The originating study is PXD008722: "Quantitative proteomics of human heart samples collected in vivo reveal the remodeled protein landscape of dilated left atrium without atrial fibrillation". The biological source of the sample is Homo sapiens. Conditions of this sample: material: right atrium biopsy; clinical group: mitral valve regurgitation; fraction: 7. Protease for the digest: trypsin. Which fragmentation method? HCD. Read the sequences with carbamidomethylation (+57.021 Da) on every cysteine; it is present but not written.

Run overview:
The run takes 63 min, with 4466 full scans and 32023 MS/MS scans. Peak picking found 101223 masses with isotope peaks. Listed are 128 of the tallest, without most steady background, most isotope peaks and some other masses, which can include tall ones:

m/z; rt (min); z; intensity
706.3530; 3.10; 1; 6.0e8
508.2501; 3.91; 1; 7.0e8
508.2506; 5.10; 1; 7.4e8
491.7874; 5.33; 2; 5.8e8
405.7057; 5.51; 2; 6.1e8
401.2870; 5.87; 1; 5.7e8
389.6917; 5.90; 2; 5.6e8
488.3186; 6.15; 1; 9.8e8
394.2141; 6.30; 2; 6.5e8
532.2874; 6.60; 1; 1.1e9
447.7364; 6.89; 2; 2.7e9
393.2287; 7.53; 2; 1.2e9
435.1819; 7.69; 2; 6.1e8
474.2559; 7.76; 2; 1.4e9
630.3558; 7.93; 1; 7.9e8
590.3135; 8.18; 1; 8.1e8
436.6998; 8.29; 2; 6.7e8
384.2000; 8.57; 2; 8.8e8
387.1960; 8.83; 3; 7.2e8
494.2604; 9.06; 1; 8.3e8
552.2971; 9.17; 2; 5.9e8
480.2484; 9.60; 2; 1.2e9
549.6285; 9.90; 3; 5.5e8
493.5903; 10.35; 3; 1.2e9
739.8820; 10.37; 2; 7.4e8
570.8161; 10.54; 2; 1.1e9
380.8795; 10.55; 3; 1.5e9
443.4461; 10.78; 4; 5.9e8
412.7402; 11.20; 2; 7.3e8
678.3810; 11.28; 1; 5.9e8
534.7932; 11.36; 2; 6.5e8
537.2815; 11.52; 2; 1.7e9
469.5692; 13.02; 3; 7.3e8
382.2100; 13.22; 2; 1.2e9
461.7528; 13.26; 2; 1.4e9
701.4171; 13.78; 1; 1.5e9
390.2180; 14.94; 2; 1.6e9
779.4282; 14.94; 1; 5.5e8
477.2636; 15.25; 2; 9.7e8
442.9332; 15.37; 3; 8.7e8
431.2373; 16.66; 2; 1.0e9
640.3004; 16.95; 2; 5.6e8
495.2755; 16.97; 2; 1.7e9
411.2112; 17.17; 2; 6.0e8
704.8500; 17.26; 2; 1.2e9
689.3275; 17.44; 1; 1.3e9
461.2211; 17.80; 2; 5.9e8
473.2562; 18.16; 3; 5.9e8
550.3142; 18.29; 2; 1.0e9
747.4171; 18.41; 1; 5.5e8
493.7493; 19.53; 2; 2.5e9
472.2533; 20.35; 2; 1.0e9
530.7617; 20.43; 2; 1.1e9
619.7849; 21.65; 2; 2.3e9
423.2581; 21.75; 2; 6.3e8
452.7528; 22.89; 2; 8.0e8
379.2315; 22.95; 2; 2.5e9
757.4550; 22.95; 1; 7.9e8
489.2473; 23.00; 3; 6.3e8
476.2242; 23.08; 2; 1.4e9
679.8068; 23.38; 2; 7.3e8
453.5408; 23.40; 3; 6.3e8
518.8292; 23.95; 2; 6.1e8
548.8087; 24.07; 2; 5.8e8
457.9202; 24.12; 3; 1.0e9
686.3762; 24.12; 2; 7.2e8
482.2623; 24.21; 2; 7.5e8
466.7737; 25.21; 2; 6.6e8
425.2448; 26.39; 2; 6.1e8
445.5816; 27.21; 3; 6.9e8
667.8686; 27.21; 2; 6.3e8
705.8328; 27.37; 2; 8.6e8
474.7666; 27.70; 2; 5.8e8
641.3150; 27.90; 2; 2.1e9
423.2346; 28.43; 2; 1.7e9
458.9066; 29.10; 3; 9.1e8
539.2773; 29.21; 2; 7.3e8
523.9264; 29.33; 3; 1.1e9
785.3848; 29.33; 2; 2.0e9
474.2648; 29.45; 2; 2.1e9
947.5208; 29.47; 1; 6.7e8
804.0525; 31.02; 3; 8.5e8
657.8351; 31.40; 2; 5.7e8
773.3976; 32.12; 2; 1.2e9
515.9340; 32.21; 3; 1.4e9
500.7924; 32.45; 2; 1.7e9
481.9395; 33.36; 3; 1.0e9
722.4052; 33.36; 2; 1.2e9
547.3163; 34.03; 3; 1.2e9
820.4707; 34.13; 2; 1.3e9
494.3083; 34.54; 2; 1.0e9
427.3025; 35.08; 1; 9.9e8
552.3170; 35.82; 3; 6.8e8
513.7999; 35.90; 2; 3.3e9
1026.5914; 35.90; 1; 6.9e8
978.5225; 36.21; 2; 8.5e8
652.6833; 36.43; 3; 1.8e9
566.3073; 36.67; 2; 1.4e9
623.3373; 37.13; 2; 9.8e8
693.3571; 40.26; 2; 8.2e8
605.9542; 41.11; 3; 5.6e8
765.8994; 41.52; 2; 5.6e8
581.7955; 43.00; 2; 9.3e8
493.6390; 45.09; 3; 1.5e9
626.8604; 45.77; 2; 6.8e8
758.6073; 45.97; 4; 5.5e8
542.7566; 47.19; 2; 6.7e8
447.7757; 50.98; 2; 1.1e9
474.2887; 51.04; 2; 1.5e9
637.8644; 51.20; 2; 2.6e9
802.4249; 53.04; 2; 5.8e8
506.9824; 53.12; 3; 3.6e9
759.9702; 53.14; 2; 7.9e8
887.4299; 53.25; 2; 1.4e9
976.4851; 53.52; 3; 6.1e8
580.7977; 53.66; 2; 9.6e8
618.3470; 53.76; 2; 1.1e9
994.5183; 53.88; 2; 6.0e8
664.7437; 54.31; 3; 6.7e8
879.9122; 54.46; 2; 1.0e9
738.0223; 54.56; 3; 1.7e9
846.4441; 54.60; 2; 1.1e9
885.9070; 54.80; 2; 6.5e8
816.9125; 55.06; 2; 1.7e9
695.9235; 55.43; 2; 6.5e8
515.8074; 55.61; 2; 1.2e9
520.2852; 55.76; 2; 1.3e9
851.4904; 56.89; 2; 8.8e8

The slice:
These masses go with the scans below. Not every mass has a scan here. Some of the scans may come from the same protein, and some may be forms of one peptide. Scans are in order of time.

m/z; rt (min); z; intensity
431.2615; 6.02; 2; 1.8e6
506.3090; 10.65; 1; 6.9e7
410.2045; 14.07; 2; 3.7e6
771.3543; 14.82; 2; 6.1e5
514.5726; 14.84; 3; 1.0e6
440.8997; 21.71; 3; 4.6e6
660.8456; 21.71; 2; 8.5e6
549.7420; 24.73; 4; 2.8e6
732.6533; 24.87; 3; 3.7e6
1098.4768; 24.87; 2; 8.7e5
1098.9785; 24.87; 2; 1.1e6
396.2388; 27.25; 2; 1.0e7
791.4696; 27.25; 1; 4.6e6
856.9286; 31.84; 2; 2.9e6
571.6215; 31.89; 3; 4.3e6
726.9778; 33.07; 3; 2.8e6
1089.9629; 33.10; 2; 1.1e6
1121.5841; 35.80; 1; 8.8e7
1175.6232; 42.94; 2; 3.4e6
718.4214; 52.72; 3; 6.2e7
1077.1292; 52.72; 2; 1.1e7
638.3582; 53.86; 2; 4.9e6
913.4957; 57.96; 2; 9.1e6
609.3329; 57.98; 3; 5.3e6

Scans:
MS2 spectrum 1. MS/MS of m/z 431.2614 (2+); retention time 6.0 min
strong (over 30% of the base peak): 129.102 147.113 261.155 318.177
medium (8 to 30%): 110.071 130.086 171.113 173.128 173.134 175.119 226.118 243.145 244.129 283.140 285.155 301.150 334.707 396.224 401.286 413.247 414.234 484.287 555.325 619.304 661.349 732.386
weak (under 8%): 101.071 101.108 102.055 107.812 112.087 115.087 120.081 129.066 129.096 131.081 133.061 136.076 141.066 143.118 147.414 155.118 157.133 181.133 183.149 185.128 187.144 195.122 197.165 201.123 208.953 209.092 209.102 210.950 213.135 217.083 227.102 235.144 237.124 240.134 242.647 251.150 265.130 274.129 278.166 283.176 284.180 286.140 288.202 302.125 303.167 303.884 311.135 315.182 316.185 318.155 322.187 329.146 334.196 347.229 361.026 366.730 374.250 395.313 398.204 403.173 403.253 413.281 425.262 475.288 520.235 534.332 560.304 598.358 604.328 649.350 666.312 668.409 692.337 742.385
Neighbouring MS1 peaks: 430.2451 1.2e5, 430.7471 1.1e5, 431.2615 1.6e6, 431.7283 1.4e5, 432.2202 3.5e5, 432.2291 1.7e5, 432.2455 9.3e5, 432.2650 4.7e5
Labelled peaks: none made
What it could be: no peptide assigned

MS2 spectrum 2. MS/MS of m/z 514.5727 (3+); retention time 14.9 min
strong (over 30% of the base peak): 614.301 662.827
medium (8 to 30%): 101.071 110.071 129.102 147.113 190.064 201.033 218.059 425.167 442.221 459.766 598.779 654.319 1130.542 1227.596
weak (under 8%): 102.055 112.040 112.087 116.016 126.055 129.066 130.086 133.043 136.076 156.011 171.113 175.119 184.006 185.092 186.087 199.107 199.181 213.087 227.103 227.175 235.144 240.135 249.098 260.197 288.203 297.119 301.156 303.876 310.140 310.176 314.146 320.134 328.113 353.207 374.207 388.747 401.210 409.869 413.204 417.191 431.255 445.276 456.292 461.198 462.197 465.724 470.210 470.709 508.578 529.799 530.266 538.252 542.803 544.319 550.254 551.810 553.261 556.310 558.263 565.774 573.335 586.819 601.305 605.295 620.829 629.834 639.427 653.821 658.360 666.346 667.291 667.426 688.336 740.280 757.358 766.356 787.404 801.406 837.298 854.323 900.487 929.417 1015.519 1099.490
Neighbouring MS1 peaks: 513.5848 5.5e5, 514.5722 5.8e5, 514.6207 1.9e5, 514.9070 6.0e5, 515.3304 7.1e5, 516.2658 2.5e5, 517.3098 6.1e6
Labelled peaks:
* 147.113 = y(1)
* 544.319 = y(5)
* 658.360 = y(6)
* 787.404 = y(7)
* 900.487 = y(8)
* 1015.519 = y(9)
* 1130.542 = y(10)
* 565.774 = y(10)(2+)
* 1227.596 = y(11)
* 614.301 = y(11)(2+)
* 409.869 = y(11)(3+)
* 662.827 = y(12)(2+)
* 442.221 = y(12)(3+)
* 218.059 = b(2)
* 129.102 = y(1)-H2O
* 130.086 = y(1)-NH3
* 605.295 = y(11)-H2O(2+)
* 653.821 = y(12)-H2O(2+)
* 654.319 = y(12)-NH3(2+)
* 190.064 = a(2)
* 185.092 = int(PD-CO)
* 213.087 = int(PD)
* 310.140 = int(PPD)
* 328.113 = int(PDD)
* 425.167 = int(PPDD)
* 538.252 = int(PPDDI)
* 667.291 = int(PPDDIE)
* 102.055 = imm. E
* 112.087 = imm. R-NH3
* 133.043 = imm. C(cam)
What it could be:
  GCPPDDIENPRGSK (prob. 99%)

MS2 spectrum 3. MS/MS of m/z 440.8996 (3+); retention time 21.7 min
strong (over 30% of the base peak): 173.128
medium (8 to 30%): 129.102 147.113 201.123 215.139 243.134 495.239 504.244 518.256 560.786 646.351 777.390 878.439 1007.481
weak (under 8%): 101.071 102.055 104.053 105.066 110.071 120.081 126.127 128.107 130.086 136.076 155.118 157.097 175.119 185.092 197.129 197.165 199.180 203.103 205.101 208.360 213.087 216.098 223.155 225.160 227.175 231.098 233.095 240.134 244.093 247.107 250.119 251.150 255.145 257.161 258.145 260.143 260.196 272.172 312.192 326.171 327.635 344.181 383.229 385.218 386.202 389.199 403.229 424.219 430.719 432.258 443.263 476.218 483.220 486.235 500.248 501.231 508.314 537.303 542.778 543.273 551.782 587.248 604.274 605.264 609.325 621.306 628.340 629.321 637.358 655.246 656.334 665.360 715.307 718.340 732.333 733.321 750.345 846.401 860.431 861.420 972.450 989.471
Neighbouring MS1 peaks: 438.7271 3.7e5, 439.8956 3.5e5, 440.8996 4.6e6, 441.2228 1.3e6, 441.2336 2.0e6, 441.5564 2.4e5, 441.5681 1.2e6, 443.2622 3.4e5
Labelled peaks:
* 147.113 = y(1)
* 403.229 = y(3)
* 518.256 = y(4)
* 646.351 = y(5)
* 777.390 = y(6)
* 389.199 = y(6)(2+)
* 878.439 = y(7)
* 1007.481 = y(8)
* 504.244 = y(8)(2+)
* 560.786 = y(9)(2+)
* 201.123 = b(2)
* 129.102 = y(1)-H2O
* 130.086 = y(1)-NH3
* 257.161 = y(2)-H2O
* 258.145 = y(2)-NH3
* 385.218 = y(3)-H2O
* 386.202 = y(3)-NH3
* 500.248 = y(4)-H2O
* 501.231 = y(4)-NH3
* 628.340 = y(5)-H2O
* 629.321 = y(5)-NH3
* 860.431 = y(7)-H2O
* 861.420 = y(7)-NH3
* 430.719 = y(7)-H2O(2+)
* 989.471 = y(8)-H2O
* 495.239 = y(8)-H2O(2+)
* 551.782 = y(9)-H2O(2+)
* 173.128 = a(2)
* 199.180 = int(II-CO)
* 203.103 = int(ET-CO)
* 205.101 = int(TM-CO)
* 213.087 = int(ET-H2O)
* 215.139 = int(IE-CO)
* 216.098 = int(DQ-CO)
* 227.175 = int(II)
* 231.098 = int(ET)
* 233.095 = int(TM)
* 243.134 = int(IE)
* 244.093 = int(DQ)
* 260.143 = int(MK)
* 326.171 = int(IET-H2O)
* 344.181 = int(IET)
* 476.218 = int(TMKD)
* 101.071 = imm. Q
* 102.055 = imm. E
* 104.053 = imm. M
What it could be:
  SIIETMKDQQK (prob. 99%)

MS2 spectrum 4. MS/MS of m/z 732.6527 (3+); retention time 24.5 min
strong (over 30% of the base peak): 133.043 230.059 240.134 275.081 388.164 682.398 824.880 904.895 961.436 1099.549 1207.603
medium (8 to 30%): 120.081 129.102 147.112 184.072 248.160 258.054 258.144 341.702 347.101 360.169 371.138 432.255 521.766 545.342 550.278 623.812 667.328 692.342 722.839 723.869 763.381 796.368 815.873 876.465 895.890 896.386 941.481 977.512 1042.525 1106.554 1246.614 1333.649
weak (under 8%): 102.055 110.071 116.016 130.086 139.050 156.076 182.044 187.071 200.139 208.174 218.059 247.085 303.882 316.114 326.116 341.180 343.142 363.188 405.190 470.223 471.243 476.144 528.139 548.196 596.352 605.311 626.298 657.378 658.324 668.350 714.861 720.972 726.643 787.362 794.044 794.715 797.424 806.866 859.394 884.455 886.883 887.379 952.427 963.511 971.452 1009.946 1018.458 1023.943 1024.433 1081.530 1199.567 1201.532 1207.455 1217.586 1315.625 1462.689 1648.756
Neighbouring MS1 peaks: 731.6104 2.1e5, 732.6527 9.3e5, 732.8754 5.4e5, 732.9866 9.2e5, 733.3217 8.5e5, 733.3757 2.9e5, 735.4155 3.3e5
Labelled peaks:
* 147.112 = y(1)
* 432.255 = y(3)
* 545.342 = y(4)
* 682.398 = y(5)
* 341.702 = y(5)(2+)
* 797.424 = y(6)
* 884.455 = y(7)
* 941.481 = y(8)
* 471.243 = y(8)(2+)
* 1042.525 = y(9)
* 521.766 = y(9)(2+)
* 1099.549 = y(10)
* 550.278 = y(10)(2+)
* 1246.614 = y(11)
* 623.812 = y(11)(2+)
* 1333.649 = y(12)
* 667.328 = y(12)(2+)
* 1462.689 = y(13)
* 796.368 = y(14)(2+)
* 1648.756 = y(15)
* 824.880 = y(15)(2+)
* 904.895 = y(16)(2+)
* 961.436 = y(17)(2+)
* 1018.458 = y(18)(2+)
* 275.081 = b(2)
* 388.164 = b(3)
* 548.196 = b(4)
* 129.102 = y(1)-H2O
* 130.086 = y(1)-NH3
* 258.144 = y(2)-H2O
* 1081.530 = y(10)-H2O
* 1315.625 = y(12)-H2O
* 658.324 = y(12)-H2O(2+)
* 722.839 = y(13)-H2O(2+)
* 787.362 = y(14)-H2O(2+)
* 815.873 = y(15)-H2O(2+)
* 895.890 = y(16)-H2O(2+)
* 896.386 = y(16)-NH3(2+)
* 952.427 = y(17)-H2O(2+)
* 1009.946 = y(18)-NH3(2+)
* 258.054 = b(2)-NH3
* 371.138 = b(3)-NH3
* 133.043 = a(1)
* 247.085 = a(2)
* 360.169 = a(3)
* 726.643 = precursor-H2O(3+)
* 187.071 = int(GE)
* 218.059 = int(CG)
* 316.114 = int(GEE)
* 347.101 = int(CGE)
* 476.144 = int(CGEE)
* 102.055 = imm. E
* 110.071 = imm. H
* 120.081 = imm. F
What it could be:
  CNLCGEESFGTGSDHLREK (prob. 99%)
Likely also present: EKTETLASLEDTK (2+), giving y(2) 248.160, y(3) 363.188, y(5) 605.311, y(6) 692.342, y(7) 763.381, y(8) 876.465, y(9) 977.512, y(10) 1106.554, y(11) 1207.603, b(11) 1217.586

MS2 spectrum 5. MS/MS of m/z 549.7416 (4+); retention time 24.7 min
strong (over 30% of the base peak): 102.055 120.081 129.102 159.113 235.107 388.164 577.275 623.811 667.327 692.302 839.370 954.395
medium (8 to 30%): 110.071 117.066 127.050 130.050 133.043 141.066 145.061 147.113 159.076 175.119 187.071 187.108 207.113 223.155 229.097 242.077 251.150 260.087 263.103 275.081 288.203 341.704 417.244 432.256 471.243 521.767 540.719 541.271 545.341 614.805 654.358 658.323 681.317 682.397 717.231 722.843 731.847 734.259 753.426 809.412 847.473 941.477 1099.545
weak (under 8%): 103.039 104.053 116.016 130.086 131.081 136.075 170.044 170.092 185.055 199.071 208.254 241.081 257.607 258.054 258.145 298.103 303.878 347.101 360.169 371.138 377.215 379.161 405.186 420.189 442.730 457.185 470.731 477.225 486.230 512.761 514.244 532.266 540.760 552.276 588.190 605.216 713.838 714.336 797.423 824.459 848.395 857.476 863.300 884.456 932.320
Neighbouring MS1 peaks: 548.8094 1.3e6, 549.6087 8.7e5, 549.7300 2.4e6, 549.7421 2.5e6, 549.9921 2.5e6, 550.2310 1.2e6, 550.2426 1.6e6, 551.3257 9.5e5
The same neutral mass as scan 4, at another charge and at about the same time. Recurring here: that scan's y(6), y(7), y(8), y(8)(2+), y(9)(2+), y(10), y(11)(2+) and y(12)(2+).
Labelled peaks:
* 147.113 = y(1)
* 432.256 = y(3)
* 545.341 = y(4)
* 682.397 = y(5)
* 341.704 = y(5)(2+)
* 797.423 = y(6)
* 884.456 = y(7)
* 442.730 = y(7)(2+)
* 941.477 = y(8)
* 471.243 = y(8)(2+)
* 521.767 = y(9)(2+)
* 1099.545 = y(10)
* 623.811 = y(11)(2+)
* 667.327 = y(12)(2+)
* 731.847 = y(13)(2+)
* 275.081 = b(2)
* 388.164 = b(3)
* 605.216 = b(5)
* 734.259 = b(6)
* 863.300 = b(7)
* 129.102 = y(1)-H2O
* 130.086 = y(1)-NH3
* 258.145 = y(2)-H2O
* 512.761 = y(9)-H2O(2+)
* 541.271 = y(10)-H2O(2+)
* 614.805 = y(11)-H2O(2+)
* 658.323 = y(12)-H2O(2+)
* 722.843 = y(13)-H2O(2+)
* 258.054 = b(2)-NH3
* 371.138 = b(3)-NH3
* 588.190 = b(5)-NH3
* 717.231 = b(6)-NH3
* 932.320 = b(8)-H2O
* 133.043 = a(1)
* 360.169 = a(3)
* 347.101 = int(CGE)
* 102.055 = imm. E
* 110.071 = imm. H
* 120.081 = imm. F
What it could be:
  CNLCGEESFGTGSDHLREK (prob. 99%)
Likely also present: GSDFDCELR (2+), giving b(2) 145.061, y(1) 175.119, b(3) 260.087, y(2) 288.203, y(3) 417.244, y(4) 577.275, y(5) 692.302, y(6) 839.370, y(7) 954.395

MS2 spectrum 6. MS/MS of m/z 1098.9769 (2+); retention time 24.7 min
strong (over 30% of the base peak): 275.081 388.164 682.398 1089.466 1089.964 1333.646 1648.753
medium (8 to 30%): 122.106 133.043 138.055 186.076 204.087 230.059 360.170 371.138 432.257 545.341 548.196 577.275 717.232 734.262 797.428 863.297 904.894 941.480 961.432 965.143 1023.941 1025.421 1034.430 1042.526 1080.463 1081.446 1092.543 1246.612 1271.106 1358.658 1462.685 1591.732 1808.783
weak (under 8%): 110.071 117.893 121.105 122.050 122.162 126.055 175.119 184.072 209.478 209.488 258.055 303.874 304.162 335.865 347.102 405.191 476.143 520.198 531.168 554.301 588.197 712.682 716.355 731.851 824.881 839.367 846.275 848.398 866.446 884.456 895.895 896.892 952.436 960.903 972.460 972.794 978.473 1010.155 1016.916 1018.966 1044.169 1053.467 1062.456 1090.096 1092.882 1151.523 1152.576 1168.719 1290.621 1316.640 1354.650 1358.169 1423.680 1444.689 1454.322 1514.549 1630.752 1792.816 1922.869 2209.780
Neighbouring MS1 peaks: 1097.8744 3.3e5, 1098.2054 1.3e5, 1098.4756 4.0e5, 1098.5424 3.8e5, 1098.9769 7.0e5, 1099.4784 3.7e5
Labelled peaks:
* 432.257 = y(3)
* 545.341 = y(4)
* 682.398 = y(5)
* 797.428 = y(6)
* 884.456 = y(7)
* 941.480 = y(8)
* 1042.526 = y(9)
* 1246.612 = y(11)
* 1333.646 = y(12)
* 1462.685 = y(13)
* 731.851 = y(13)(2+)
* 1591.732 = y(14)
* 1648.753 = y(15)
* 824.881 = y(15)(2+)
* 1808.783 = y(16)
* 904.894 = y(16)(2+)
* 961.432 = y(17)(2+)
* 275.081 = b(2)
* 388.164 = b(3)
* 548.196 = b(4)
* 734.262 = b(6)
* 863.297 = b(7)
* 1514.549 = b(14)
* 960.903 = b(17)(2+)
* 1025.421 = b(18)(2+)
* 866.446 = y(7)-H2O
* 1444.689 = y(13)-H2O
* 1630.752 = y(15)-H2O
* 895.895 = y(16)-H2O(2+)
* 952.436 = y(17)-H2O(2+)
* 258.055 = b(2)-NH3
* 371.138 = b(3)-NH3
* 531.168 = b(4)-NH3
* 717.232 = b(6)-NH3
* 846.275 = b(7)-NH3
* 1016.916 = b(18)-NH3(2+)
* 133.043 = a(1)
* 360.170 = a(3)
* 520.198 = a(4)
* 1089.466 = precursor-H2O(2+)
* 1089.964 = precursor-NH3(2+)
* 347.102 = int(CGE)
* 476.143 = int(CGEE)
* 110.071 = imm. H
What it could be:
  CNLCGEESFGTGSDHLREK selected as M+1 (prob. 99%)

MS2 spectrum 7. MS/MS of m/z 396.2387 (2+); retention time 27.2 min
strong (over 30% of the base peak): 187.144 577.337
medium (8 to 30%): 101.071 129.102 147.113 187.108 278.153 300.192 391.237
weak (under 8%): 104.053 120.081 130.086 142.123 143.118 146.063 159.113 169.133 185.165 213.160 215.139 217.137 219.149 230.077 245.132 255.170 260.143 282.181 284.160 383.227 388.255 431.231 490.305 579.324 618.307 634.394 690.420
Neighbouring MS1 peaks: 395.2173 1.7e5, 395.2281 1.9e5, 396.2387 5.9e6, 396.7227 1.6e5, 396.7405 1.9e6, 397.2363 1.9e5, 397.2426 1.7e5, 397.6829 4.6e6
Labelled peaks:
* 147.113 = y(1)
* 278.153 = y(2)
* 391.237 = y(3)
* 490.305 = y(4)
* 577.337 = y(5)
* 690.420 = y(6)
* 215.139 = b(2)
* 129.102 = y(1)-H2O
* 130.086 = y(1)-NH3
* 260.143 = y(2)-H2O
* 284.160 = b(3)-H2O
* 383.227 = b(4)-H2O
* 187.144 = a(2)
* 159.113 = int(SV-CO)
* 185.165 = int(VI-CO)
* 187.108 = int(SV)
* 213.160 = int(VI)
* 217.137 = int(IM-CO)
* 245.132 = int(IM)
* 282.181 = int(ISV-H2O)
* 300.192 = int(ISV)
* 431.231 = int(SVIM)
* 104.053 = imm. M
What it could be:
  TISVIMK (prob. 99%)

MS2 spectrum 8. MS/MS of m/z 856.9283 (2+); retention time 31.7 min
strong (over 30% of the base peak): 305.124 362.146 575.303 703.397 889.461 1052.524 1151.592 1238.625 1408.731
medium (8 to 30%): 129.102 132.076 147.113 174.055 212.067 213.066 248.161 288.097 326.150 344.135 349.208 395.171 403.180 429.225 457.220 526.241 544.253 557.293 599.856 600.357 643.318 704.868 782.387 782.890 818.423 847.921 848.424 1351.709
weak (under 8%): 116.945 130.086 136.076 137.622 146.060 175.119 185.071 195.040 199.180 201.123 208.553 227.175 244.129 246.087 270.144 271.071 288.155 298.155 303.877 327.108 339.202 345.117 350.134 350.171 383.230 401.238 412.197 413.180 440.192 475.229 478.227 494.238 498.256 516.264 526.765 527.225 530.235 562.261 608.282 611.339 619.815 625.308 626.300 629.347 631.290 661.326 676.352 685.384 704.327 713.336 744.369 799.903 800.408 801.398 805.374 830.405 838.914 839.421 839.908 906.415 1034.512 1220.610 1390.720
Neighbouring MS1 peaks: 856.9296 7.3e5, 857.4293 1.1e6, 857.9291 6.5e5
Labelled peaks:
* 147.113 = y(1)
* 248.161 = y(2)
* 349.208 = y(3)
* 575.303 = y(5)
* 703.397 = y(6)
* 818.423 = y(7)
* 889.461 = y(8)
* 1052.524 = y(9)
* 526.765 = y(9)(2+)
* 1151.592 = y(10)
* 1238.625 = y(11)
* 619.815 = y(11)(2+)
* 1351.709 = y(12)
* 676.352 = y(12)(2+)
* 1408.731 = y(13)
* 704.868 = y(13)(2+)
* 799.903 = y(14)(2+)
* 305.124 = b(2)
* 362.146 = b(3)
* 475.229 = b(4)
* 562.261 = b(5)
* 661.326 = b(6)
* 129.102 = y(1)-H2O
* 130.086 = y(1)-NH3
* 557.293 = y(5)-H2O
* 685.384 = y(6)-H2O
* 800.408 = y(7)-H2O
* 801.398 = y(7)-NH3
* 1034.512 = y(9)-H2O
* 1220.610 = y(11)-H2O
* 1390.720 = y(13)-H2O
* 288.097 = b(2)-NH3
* 344.135 = b(3)-H2O
* 345.117 = b(3)-NH3
* 457.220 = b(4)-H2O
* 544.253 = b(5)-H2O
* 643.318 = b(6)-H2O
* 847.921 = precursor-H2O(2+)
* 201.123 = int(LS)
* 244.129 = int(DK)
* 350.134 = int(YAD)
* 350.171 = int(SVY)
* 478.227 = int(YADK)
* 136.076 = imm. Y
* 848.424 = precursor-H2O(2+) M+1
What it could be:
  NW[+3.9949]GLSVYADKPETTK (prob. 90%)

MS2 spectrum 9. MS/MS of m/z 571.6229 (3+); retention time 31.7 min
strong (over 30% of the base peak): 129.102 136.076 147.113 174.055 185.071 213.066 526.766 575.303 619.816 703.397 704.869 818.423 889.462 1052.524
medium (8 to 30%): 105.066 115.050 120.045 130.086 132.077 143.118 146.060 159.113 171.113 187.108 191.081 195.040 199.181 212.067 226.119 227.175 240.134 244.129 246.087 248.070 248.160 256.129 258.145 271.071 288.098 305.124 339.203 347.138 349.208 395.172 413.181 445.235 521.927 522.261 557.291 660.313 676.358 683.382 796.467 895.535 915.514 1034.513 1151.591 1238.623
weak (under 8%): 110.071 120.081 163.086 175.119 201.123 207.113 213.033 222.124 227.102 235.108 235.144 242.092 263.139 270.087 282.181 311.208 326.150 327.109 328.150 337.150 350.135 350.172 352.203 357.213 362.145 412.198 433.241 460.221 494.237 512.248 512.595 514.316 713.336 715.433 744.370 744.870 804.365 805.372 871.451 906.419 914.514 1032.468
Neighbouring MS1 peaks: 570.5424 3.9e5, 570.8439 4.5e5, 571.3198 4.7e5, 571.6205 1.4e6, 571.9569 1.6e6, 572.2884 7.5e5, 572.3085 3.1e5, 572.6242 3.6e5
The same neutral mass as scan 8, in a different charge state and at about the same time. Shared peaks include scan 8's y(8), y(9), y(9)(2+), y(10), y(11), y(11)(2+), y(12)(2+) and y(13)(2+).
Labelled peaks:
* 147.113 = y(1)
* 248.160 = y(2)
* 349.208 = y(3)
* 575.303 = y(5)
* 703.397 = y(6)
* 352.203 = y(6)(2+)
* 818.423 = y(7)
* 889.462 = y(8)
* 445.235 = y(8)(2+)
* 1052.524 = y(9)
* 526.766 = y(9)(2+)
* 1151.591 = y(10)
* 1238.623 = y(11)
* 619.816 = y(11)(2+)
* 676.358 = y(12)(2+)
* 704.869 = y(13)(2+)
* 305.124 = b(2)
* 362.145 = b(3)
* 129.102 = y(1)-H2O
* 130.086 = y(1)-NH3
* 557.291 = y(5)-H2O
* 871.451 = y(8)-H2O
* 1034.513 = y(9)-H2O
* 288.098 = b(2)-NH3
* 143.118 = int(GL-CO)
* 159.113 = int(SV-CO)
* 171.113 = int(GL)
* 187.108 = int(SV)
* 201.123 = int(LS)
* 207.113 = int(YA-CO)
* 227.102 = int(PE)
* 235.108 = int(YA)
* 235.144 = int(VY-CO)
* 240.134 = int(GLS-H2O)
* 244.129 = int(DK)
* 258.145 = int(GLS)
* 263.139 = int(VY)
* 328.150 = int(PET)
* 350.135 = int(YAD)
* 350.172 = int(SVY)
* 357.213 = int(GLSV)
* 136.076 = imm. Y
What it could be:
  NW[+3.9949]GLSVYADKPETTK (prob. 90%)

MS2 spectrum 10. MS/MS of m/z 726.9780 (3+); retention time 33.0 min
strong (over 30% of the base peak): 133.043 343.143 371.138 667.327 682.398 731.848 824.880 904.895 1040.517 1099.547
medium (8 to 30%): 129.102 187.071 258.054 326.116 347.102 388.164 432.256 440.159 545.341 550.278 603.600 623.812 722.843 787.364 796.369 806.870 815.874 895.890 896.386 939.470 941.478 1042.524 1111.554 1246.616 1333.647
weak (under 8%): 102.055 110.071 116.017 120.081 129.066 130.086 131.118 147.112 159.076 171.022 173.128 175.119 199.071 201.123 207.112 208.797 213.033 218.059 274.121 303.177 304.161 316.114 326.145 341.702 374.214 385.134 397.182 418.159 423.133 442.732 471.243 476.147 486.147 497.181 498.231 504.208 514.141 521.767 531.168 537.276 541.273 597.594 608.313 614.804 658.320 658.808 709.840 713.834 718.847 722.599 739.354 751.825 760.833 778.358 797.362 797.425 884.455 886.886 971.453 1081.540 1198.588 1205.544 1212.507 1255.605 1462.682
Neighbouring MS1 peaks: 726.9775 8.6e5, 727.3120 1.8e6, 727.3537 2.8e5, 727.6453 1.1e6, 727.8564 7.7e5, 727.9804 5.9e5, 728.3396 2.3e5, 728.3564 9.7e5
Compared with scan 4, the neutral mass is about 17.02 Da lighter. The peaks in common include scan 4's y(11), y(11)(2+), y(12), y(12)(2+), y(13), y(14)(2+), y(15)(2+) and y(16)(2+). Shifted by that mass: that scan's b(2) to 258.054, b(3) to 371.138, b(4) to 531.168.
Labelled peaks:
* 147.112 = y(1)
* 432.256 = y(3)
* 545.341 = y(4)
* 682.398 = y(5)
* 341.702 = y(5)(2+)
* 797.425 = y(6)
* 884.455 = y(7)
* 442.732 = y(7)(2+)
* 941.478 = y(8)
* 471.243 = y(8)(2+)
* 1042.524 = y(9)
* 521.767 = y(9)(2+)
* 1099.547 = y(10)
* 550.278 = y(10)(2+)
* 1246.616 = y(11)
* 623.812 = y(11)(2+)
* 1333.647 = y(12)
* 667.327 = y(12)(2+)
* 1462.682 = y(13)
* 731.848 = y(13)(2+)
* 796.369 = y(14)(2+)
* 824.880 = y(15)(2+)
* 904.895 = y(16)(2+)
* 603.600 = y(16)(3+)
* 258.054 = b(2)
* 371.138 = b(3)
* 531.168 = b(4)
* 129.102 = y(1)-H2O
* 130.086 = y(1)-NH3
* 1081.540 = y(10)-H2O
* 541.273 = y(10)-H2O(2+)
* 614.804 = y(11)-H2O(2+)
* 658.320 = y(12)-H2O(2+)
* 658.808 = y(12)-NH3(2+)
* 722.843 = y(13)-H2O(2+)
* 787.364 = y(14)-H2O(2+)
* 815.874 = y(15)-H2O(2+)
* 895.890 = y(16)-H2O(2+)
* 896.386 = y(16)-NH3(2+)
* 514.141 = b(4)-NH3
* 133.043 = a(1)
* 343.143 = a(3)
* 159.076 = int(GT)
* 187.071 = int(GE)
* 218.059 = int(CG)
* 274.121 = int(LC)
* 316.114 = int(GEE)
* 347.102 = int(CGE)
* 476.147 = int(CGEE)
* 102.055 = imm. E
* 110.071 = imm. H
* 120.081 = imm. F
What it could be:
  CN[-17.0265]LCGEESFGTGSDHLREK (prob. 75%)

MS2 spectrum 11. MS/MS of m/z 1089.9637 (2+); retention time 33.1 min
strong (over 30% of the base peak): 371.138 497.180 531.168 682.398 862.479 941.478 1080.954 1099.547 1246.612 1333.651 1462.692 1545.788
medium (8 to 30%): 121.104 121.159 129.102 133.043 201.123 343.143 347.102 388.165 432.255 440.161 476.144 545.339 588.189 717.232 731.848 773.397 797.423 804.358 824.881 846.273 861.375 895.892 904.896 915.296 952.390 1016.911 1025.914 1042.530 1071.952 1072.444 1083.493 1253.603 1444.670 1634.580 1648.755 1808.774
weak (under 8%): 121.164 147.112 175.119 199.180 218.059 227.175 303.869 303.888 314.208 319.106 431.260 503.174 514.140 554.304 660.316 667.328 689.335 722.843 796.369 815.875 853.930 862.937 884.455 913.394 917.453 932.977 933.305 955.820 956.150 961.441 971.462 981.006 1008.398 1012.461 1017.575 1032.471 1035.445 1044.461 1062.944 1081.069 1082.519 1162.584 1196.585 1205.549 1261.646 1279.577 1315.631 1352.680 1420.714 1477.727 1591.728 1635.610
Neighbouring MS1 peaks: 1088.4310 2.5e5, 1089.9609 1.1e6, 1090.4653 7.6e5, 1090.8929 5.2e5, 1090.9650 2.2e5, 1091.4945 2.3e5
Relative to scan 4, the neutral mass is about 17.02 Da lighter. The peaks in common include that scan's y(12), y(12)(2+), y(13), y(14)(2+), y(15), y(15)(2+), y(16)(2+) and y(17)(2+). Moved by the same mass: scan 4's b(3) to 371.138, b(4) to 531.168.
Labelled peaks:
* 147.112 = y(1)
* 432.255 = y(3)
* 545.339 = y(4)
* 682.398 = y(5)
* 797.423 = y(6)
* 884.455 = y(7)
* 941.478 = y(8)
* 1042.530 = y(9)
* 1099.547 = y(10)
* 1246.612 = y(11)
* 1333.651 = y(12)
* 667.328 = y(12)(2+)
* 1462.692 = y(13)
* 731.848 = y(13)(2+)
* 1591.728 = y(14)
* 796.369 = y(14)(2+)
* 1648.755 = y(15)
* 824.881 = y(15)(2+)
* 1808.774 = y(16)
* 904.896 = y(16)(2+)
* 961.441 = y(17)(2+)
* 371.138 = b(3)
* 531.168 = b(4)
* 588.189 = b(5)
* 717.232 = b(6)
* 846.273 = b(7)
* 933.305 = b(8)
* 1634.580 = b(15)
* 952.390 = b(17)(2+)
* 1016.911 = b(18)(2+)
* 129.102 = y(1)-H2O
* 1082.519 = y(10)-NH3
* 1315.631 = y(12)-H2O
* 1444.670 = y(13)-H2O
* 722.843 = y(13)-H2O(2+)
* 815.875 = y(15)-H2O(2+)
* 895.892 = y(16)-H2O(2+)
* 514.140 = b(4)-NH3
* 915.296 = b(8)-H2O
* 1008.398 = b(18)-NH3(2+)
* 133.043 = a(1)
* 343.143 = a(3)
* 503.174 = a(4)
* 1080.954 = precursor-H2O(2+)
* 218.059 = int(CG)
* 347.102 = int(CGE)
* 476.144 = int(CGEE)
What it could be:
  CN[-17.0265]LCGEESFGTGSDHLREK (prob. 90%)

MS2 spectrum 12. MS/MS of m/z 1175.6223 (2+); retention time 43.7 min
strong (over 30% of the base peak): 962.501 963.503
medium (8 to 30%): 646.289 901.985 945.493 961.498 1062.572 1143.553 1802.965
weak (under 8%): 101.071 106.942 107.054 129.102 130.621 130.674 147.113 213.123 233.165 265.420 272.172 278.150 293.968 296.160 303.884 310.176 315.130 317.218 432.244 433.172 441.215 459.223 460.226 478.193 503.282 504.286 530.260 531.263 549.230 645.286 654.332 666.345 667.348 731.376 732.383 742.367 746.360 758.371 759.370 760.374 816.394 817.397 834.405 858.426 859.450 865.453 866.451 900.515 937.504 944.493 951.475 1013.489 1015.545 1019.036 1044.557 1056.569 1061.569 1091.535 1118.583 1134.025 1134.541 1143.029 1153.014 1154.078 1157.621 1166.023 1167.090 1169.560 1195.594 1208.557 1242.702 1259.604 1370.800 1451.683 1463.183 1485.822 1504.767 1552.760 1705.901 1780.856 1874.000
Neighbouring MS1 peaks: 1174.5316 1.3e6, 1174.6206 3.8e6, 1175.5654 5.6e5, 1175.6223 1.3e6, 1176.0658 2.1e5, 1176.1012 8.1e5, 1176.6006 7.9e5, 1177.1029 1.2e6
Labelled peaks: none made
What it could be: unknown
Several fragments fit a peptide of similar m/z: DAQYAPGYDKVKDISEVVTPR (2+), giving y(2) 272.172, b(3) 315.130, b(4) 478.193, b(5) 549.230, y(8) 900.515, y(9) 1015.545, b(11) 1208.557, y(11) 1242.702, y(12) 1370.800, b(13) 1451.683, y(13) 1485.822, y(15) 1705.901, y(16) 1802.965, y(17) 1874.000

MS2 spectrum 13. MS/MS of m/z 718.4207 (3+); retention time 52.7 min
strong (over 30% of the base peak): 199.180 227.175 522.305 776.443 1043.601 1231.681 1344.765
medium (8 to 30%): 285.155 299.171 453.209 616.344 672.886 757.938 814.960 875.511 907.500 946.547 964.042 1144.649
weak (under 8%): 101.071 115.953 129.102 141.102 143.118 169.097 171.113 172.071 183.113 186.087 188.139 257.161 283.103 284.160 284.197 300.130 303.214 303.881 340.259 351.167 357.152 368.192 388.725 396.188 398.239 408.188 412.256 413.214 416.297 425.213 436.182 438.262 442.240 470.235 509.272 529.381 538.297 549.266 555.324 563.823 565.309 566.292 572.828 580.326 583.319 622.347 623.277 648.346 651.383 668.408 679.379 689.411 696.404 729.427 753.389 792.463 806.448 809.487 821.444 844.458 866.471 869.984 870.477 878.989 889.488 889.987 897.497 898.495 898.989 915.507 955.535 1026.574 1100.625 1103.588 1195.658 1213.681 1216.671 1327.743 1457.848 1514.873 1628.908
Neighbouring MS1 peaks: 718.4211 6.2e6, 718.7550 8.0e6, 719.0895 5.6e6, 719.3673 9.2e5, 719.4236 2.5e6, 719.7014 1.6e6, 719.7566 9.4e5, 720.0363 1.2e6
Labelled peaks:
* 303.214 = y(2)
* 416.297 = y(3)
* 529.381 = y(4)
* 689.411 = y(5)
* 776.443 = y(6)
* 388.725 = y(6)(2+)
* 875.511 = y(7)
* 438.262 = y(7)(2+)
* 946.547 = y(8)
* 1043.601 = y(9)
* 522.305 = y(9)(2+)
* 1144.649 = y(10)
* 572.828 = y(10)(2+)
* 1231.681 = y(11)
* 616.344 = y(11)(2+)
* 1344.765 = y(12)
* 672.886 = y(12)(2+)
* 1457.848 = y(13)
* 729.427 = y(13)(2+)
* 1514.873 = y(14)
* 757.938 = y(14)(2+)
* 1628.908 = y(15)
* 814.960 = y(15)(2+)
* 878.989 = y(16)(2+)
* 907.500 = y(17)(2+)
* 964.042 = y(18)(2+)
* 227.175 = b(2)
* 340.259 = b(3)
* 696.404 = b(7)
* 809.487 = b(8)
* 129.102 = y(1)-H2O
* 1026.574 = y(9)-NH3
* 563.823 = y(10)-H2O(2+)
* 1213.681 = y(11)-H2O
* 1327.743 = y(12)-NH3
* 806.448 = y(15)-NH3(2+)
* 869.984 = y(16)-H2O(2+)
* 870.477 = y(16)-NH3(2+)
* 898.495 = y(17)-H2O(2+)
* 898.989 = y(17)-NH3(2+)
* 955.535 = y(18)-NH3(2+)
* 679.379 = b(7)-NH3
* 792.463 = b(8)-NH3
* 199.180 = a(2)
* 668.408 = a(7)
* 141.102 = int(PA-CO)
* 143.118 = int(IG-CO)
* 169.097 = int(PA)
* 171.113 = int(IG)
* 172.071 = int(NG)
* 186.087 = int(GQ)
* 284.197 = int(IIG)
* 285.155 = int(NGI)
* 299.171 = int(IGQ)
* 300.130 = int(GQN)
* 357.152 = int(GQNG)
* 398.239 = int(NGIL)
* 412.256 = int(IIGQ)
* 413.214 = int(IGQN)
* 101.071 = imm. Q
What it could be:
  LIIGQNGILSTPAVSCIIRK (prob. 99%)

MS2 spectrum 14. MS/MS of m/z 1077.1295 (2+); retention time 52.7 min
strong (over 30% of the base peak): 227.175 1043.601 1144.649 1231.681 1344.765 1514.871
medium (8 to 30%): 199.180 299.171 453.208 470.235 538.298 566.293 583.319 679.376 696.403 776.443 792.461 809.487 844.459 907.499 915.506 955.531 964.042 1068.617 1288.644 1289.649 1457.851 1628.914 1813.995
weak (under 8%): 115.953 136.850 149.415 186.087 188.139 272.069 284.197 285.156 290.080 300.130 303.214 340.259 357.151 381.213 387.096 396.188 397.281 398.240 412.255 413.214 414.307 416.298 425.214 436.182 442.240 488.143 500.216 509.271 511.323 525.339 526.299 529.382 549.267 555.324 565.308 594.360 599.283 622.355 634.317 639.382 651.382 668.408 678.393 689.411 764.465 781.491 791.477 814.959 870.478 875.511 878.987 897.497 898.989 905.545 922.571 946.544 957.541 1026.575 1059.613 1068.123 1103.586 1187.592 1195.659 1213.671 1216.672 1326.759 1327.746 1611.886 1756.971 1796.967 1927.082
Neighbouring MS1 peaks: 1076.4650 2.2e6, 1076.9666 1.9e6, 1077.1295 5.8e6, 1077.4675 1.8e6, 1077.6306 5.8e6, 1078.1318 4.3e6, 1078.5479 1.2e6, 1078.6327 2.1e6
The same neutral mass as scan 13, in a different charge state and at about the same time. The peaks in common include that scan's y(12), y(13), y(14), y(15), y(15)(2+), y(16)(2+), y(17)(2+) and y(18)(2+).
Labelled peaks:
* 303.214 = y(2)
* 416.298 = y(3)
* 529.382 = y(4)
* 689.411 = y(5)
* 776.443 = y(6)
* 875.511 = y(7)
* 946.544 = y(8)
* 1043.601 = y(9)
* 1144.649 = y(10)
* 1231.681 = y(11)
* 1344.765 = y(12)
* 1457.851 = y(13)
* 1514.871 = y(14)
* 1628.914 = y(15)
* 814.959 = y(15)(2+)
* 1756.971 = y(16)
* 878.987 = y(16)(2+)
* 1813.995 = y(17)
* 907.499 = y(17)(2+)
* 1927.082 = y(18)
* 964.042 = y(18)(2+)
* 227.175 = b(2)
* 340.259 = b(3)
* 397.281 = b(4)
* 525.339 = b(5)
* 639.382 = b(6)
* 696.403 = b(7)
* 809.487 = b(8)
* 922.571 = b(9)
* 1026.575 = y(9)-NH3
* 1213.671 = y(11)-H2O
* 1326.759 = y(12)-H2O
* 1327.746 = y(12)-NH3
* 1611.886 = y(15)-NH3
* 870.478 = y(16)-NH3(2+)
* 1796.967 = y(17)-NH3
* 898.989 = y(17)-NH3(2+)
* 955.531 = y(18)-NH3(2+)
* 622.355 = b(6)-NH3
* 678.393 = b(7)-H2O
* 679.376 = b(7)-NH3
* 791.477 = b(8)-H2O
* 792.461 = b(8)-NH3
* 905.545 = b(9)-NH3
* 199.180 = a(2)
* 668.408 = a(7)
* 781.491 = a(8)
* 1068.123 = precursor-H2O(2+)
* 1068.617 = precursor-NH3(2+)
* 186.087 = int(GQ)
* 284.197 = int(IIG)
* 285.156 = int(NGI)
* 299.171 = int(IGQ)
* 300.130 = int(GQN)
* 357.151 = int(GQNG)
* 398.240 = int(NGIL)
* 412.255 = int(IIGQ)
* 413.214 = int(IGQN)
What it could be:
  LIIGQNGILSTPAVSCIIRK (prob. 99%)

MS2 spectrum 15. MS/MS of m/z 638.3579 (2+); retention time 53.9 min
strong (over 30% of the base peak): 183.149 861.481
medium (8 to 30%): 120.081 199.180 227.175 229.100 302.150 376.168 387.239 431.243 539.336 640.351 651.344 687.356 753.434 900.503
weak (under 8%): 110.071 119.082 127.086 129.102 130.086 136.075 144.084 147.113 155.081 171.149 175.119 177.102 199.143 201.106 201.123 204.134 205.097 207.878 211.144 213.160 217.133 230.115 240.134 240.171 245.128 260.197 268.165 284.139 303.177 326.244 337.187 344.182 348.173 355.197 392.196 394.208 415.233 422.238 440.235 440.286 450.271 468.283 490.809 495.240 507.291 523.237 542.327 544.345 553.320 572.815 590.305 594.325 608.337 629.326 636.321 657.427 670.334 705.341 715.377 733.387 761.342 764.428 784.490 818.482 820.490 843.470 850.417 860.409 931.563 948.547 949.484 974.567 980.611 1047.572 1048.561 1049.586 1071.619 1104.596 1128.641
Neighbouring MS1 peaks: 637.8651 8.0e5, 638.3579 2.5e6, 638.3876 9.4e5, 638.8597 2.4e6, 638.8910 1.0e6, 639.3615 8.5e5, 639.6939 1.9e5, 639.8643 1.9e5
Labelled peaks:
* 147.113 = y(1)
* 337.187 = y(2)
* 394.208 = y(3)
* 507.291 = y(4)
* 594.325 = y(5)
* 651.344 = y(6)
* 764.428 = y(7)
* 861.481 = y(8)
* 431.243 = y(8)(2+)
* 974.567 = y(9)
* 1071.619 = y(10)
* 1128.641 = y(11)
* 205.097 = b(2)
* 302.150 = b(3)
* 415.233 = b(4)
* 129.102 = y(1)-H2O
* 130.086 = y(1)-NH3
* 843.470 = y(8)-H2O
* 422.238 = y(8)-H2O(2+)
* 284.139 = b(3)-H2O
* 177.102 = a(2)
* 387.239 = a(4)
* 268.165 = int(GPI)
* 355.197 = int(PLGS)
* 468.283 = int(PLGSL)
* 120.081 = imm. F
What it could be:
  FGPIPLGSLGW[+3.9949]K (prob. 90%)

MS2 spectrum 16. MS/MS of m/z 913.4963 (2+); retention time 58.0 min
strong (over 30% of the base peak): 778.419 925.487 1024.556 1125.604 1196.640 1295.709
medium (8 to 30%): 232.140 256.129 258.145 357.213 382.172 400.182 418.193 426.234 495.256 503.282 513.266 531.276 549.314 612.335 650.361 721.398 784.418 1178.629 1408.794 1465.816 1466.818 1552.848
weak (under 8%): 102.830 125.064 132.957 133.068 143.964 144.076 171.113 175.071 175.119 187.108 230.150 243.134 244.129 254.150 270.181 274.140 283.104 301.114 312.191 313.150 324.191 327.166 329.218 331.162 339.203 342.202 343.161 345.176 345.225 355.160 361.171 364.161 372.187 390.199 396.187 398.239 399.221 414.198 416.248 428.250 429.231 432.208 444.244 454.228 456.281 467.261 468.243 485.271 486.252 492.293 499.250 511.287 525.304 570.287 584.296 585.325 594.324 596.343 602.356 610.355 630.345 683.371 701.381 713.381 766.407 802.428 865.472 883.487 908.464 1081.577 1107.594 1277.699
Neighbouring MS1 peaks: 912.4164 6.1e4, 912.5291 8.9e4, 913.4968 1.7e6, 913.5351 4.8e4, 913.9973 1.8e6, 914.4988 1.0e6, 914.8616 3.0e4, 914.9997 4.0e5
Labelled peaks:
* 175.119 = y(1)
* 232.140 = y(2)
* 345.225 = y(3)
* 492.293 = y(4)
* 549.314 = y(5)
* 650.361 = y(6)
* 721.398 = y(7)
* 778.419 = y(8)
* 925.487 = y(9)
* 1024.556 = y(10)
* 1125.604 = y(11)
* 1196.640 = y(12)
* 1295.709 = y(13)
* 1408.794 = y(14)
* 1465.816 = y(15)
* 1552.848 = y(16)
* 175.071 = b(2)
* 274.140 = b(3)
* 361.171 = b(4)
* 418.193 = b(5)
* 531.276 = b(6)
* 630.345 = b(7)
* 701.381 = b(8)
* 802.428 = b(9)
* 908.464 = y(9)-NH3
* 1107.594 = y(11)-H2O
* 1178.629 = y(12)-H2O
* 256.129 = b(3)-H2O
* 343.161 = b(4)-H2O
* 400.182 = b(5)-H2O
* 513.266 = b(6)-H2O
* 612.335 = b(7)-H2O
* 683.371 = b(8)-H2O
* 784.418 = b(9)-H2O
* 883.487 = b(10)-H2O
* 390.199 = a(5)
* 503.282 = a(6)
* 171.113 = int(GI)
* 187.108 = int(SV)
* 244.129 = int(VSG)
* 258.145 = int(SGI)
* 270.181 = int(GIV)
* 331.162 = int(SVSG)
* 357.213 = int(VSGI)
* 1466.818 = y(15) M+1
What it could be:
  SSVSGIVATVFGATGFLGR (prob. 99%)

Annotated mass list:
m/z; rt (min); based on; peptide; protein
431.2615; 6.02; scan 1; unassigned; -
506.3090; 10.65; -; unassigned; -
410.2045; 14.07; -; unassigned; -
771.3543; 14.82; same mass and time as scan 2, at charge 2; GCPPDDIENPRGSK; ITGB1
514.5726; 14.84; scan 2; GCPPDDIENPRGSK; ITGB1
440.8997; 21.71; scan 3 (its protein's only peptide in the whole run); SIIETMKDQQK; SH3KBP1 (rests on one peptide)
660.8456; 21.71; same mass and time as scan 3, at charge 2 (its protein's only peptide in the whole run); SIIETMKDQQK; SH3KBP1 (rests on one peptide)
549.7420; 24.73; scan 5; CNLCGEESFGTGSDHLREK; PGM5
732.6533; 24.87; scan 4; CNLCGEESFGTGSDHLREK; PGM5
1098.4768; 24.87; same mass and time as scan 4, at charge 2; CNLCGEESFGTGSDHLREK; PGM5
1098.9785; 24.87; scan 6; CNLCGEESFGTGSDHLREK selected as M+1; PGM5
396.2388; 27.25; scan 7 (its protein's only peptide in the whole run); TISVIMK; SQOR (rests on one peptide)
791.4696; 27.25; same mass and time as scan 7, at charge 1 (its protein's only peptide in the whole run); TISVIMK; SQOR (rests on one peptide)
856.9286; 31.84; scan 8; NW[+3.9949]GLSVYADKPETTK; ORM1
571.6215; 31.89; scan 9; NW[+3.9949]GLSVYADKPETTK; ORM1
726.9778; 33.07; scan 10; CN[-17.0265]LCGEESFGTGSDHLREK (uncertain); PGM5, if the peptide is right
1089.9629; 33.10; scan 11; CN[-17.0265]LCGEESFGTGSDHLREK; PGM5
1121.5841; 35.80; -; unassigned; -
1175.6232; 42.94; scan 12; unassigned; -
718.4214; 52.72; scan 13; LIIGQNGILSTPAVSCIIRK; PGM5
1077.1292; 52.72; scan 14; LIIGQNGILSTPAVSCIIRK; PGM5
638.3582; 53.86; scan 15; FGPIPLGSLGW[+3.9949]K; NDUFA9
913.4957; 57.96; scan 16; SSVSGIVATVFGATGFLGR; NDUFA9
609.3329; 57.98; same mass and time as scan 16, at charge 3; SSVSGIVATVFGATGFLGR; NDUFA9

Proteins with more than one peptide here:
- Scans 4, 5, 6, 11, 13 and 14: 2 peptides of Phosphoglucomutase-like protein 5 (PGM5, Q15124). These scans cover residues 91-110 and 376-394 of its 567 residues. Scan 10 may belong here too.
- Scans 15 and 16: 2 peptides of NADH dehydrogenase [ubiquinone] 1 alpha subcomplex subunit 9, mitochondrial (NDUFA9, Q16795). These scans cover residues 49-67 and 223-234 of its 377 residues.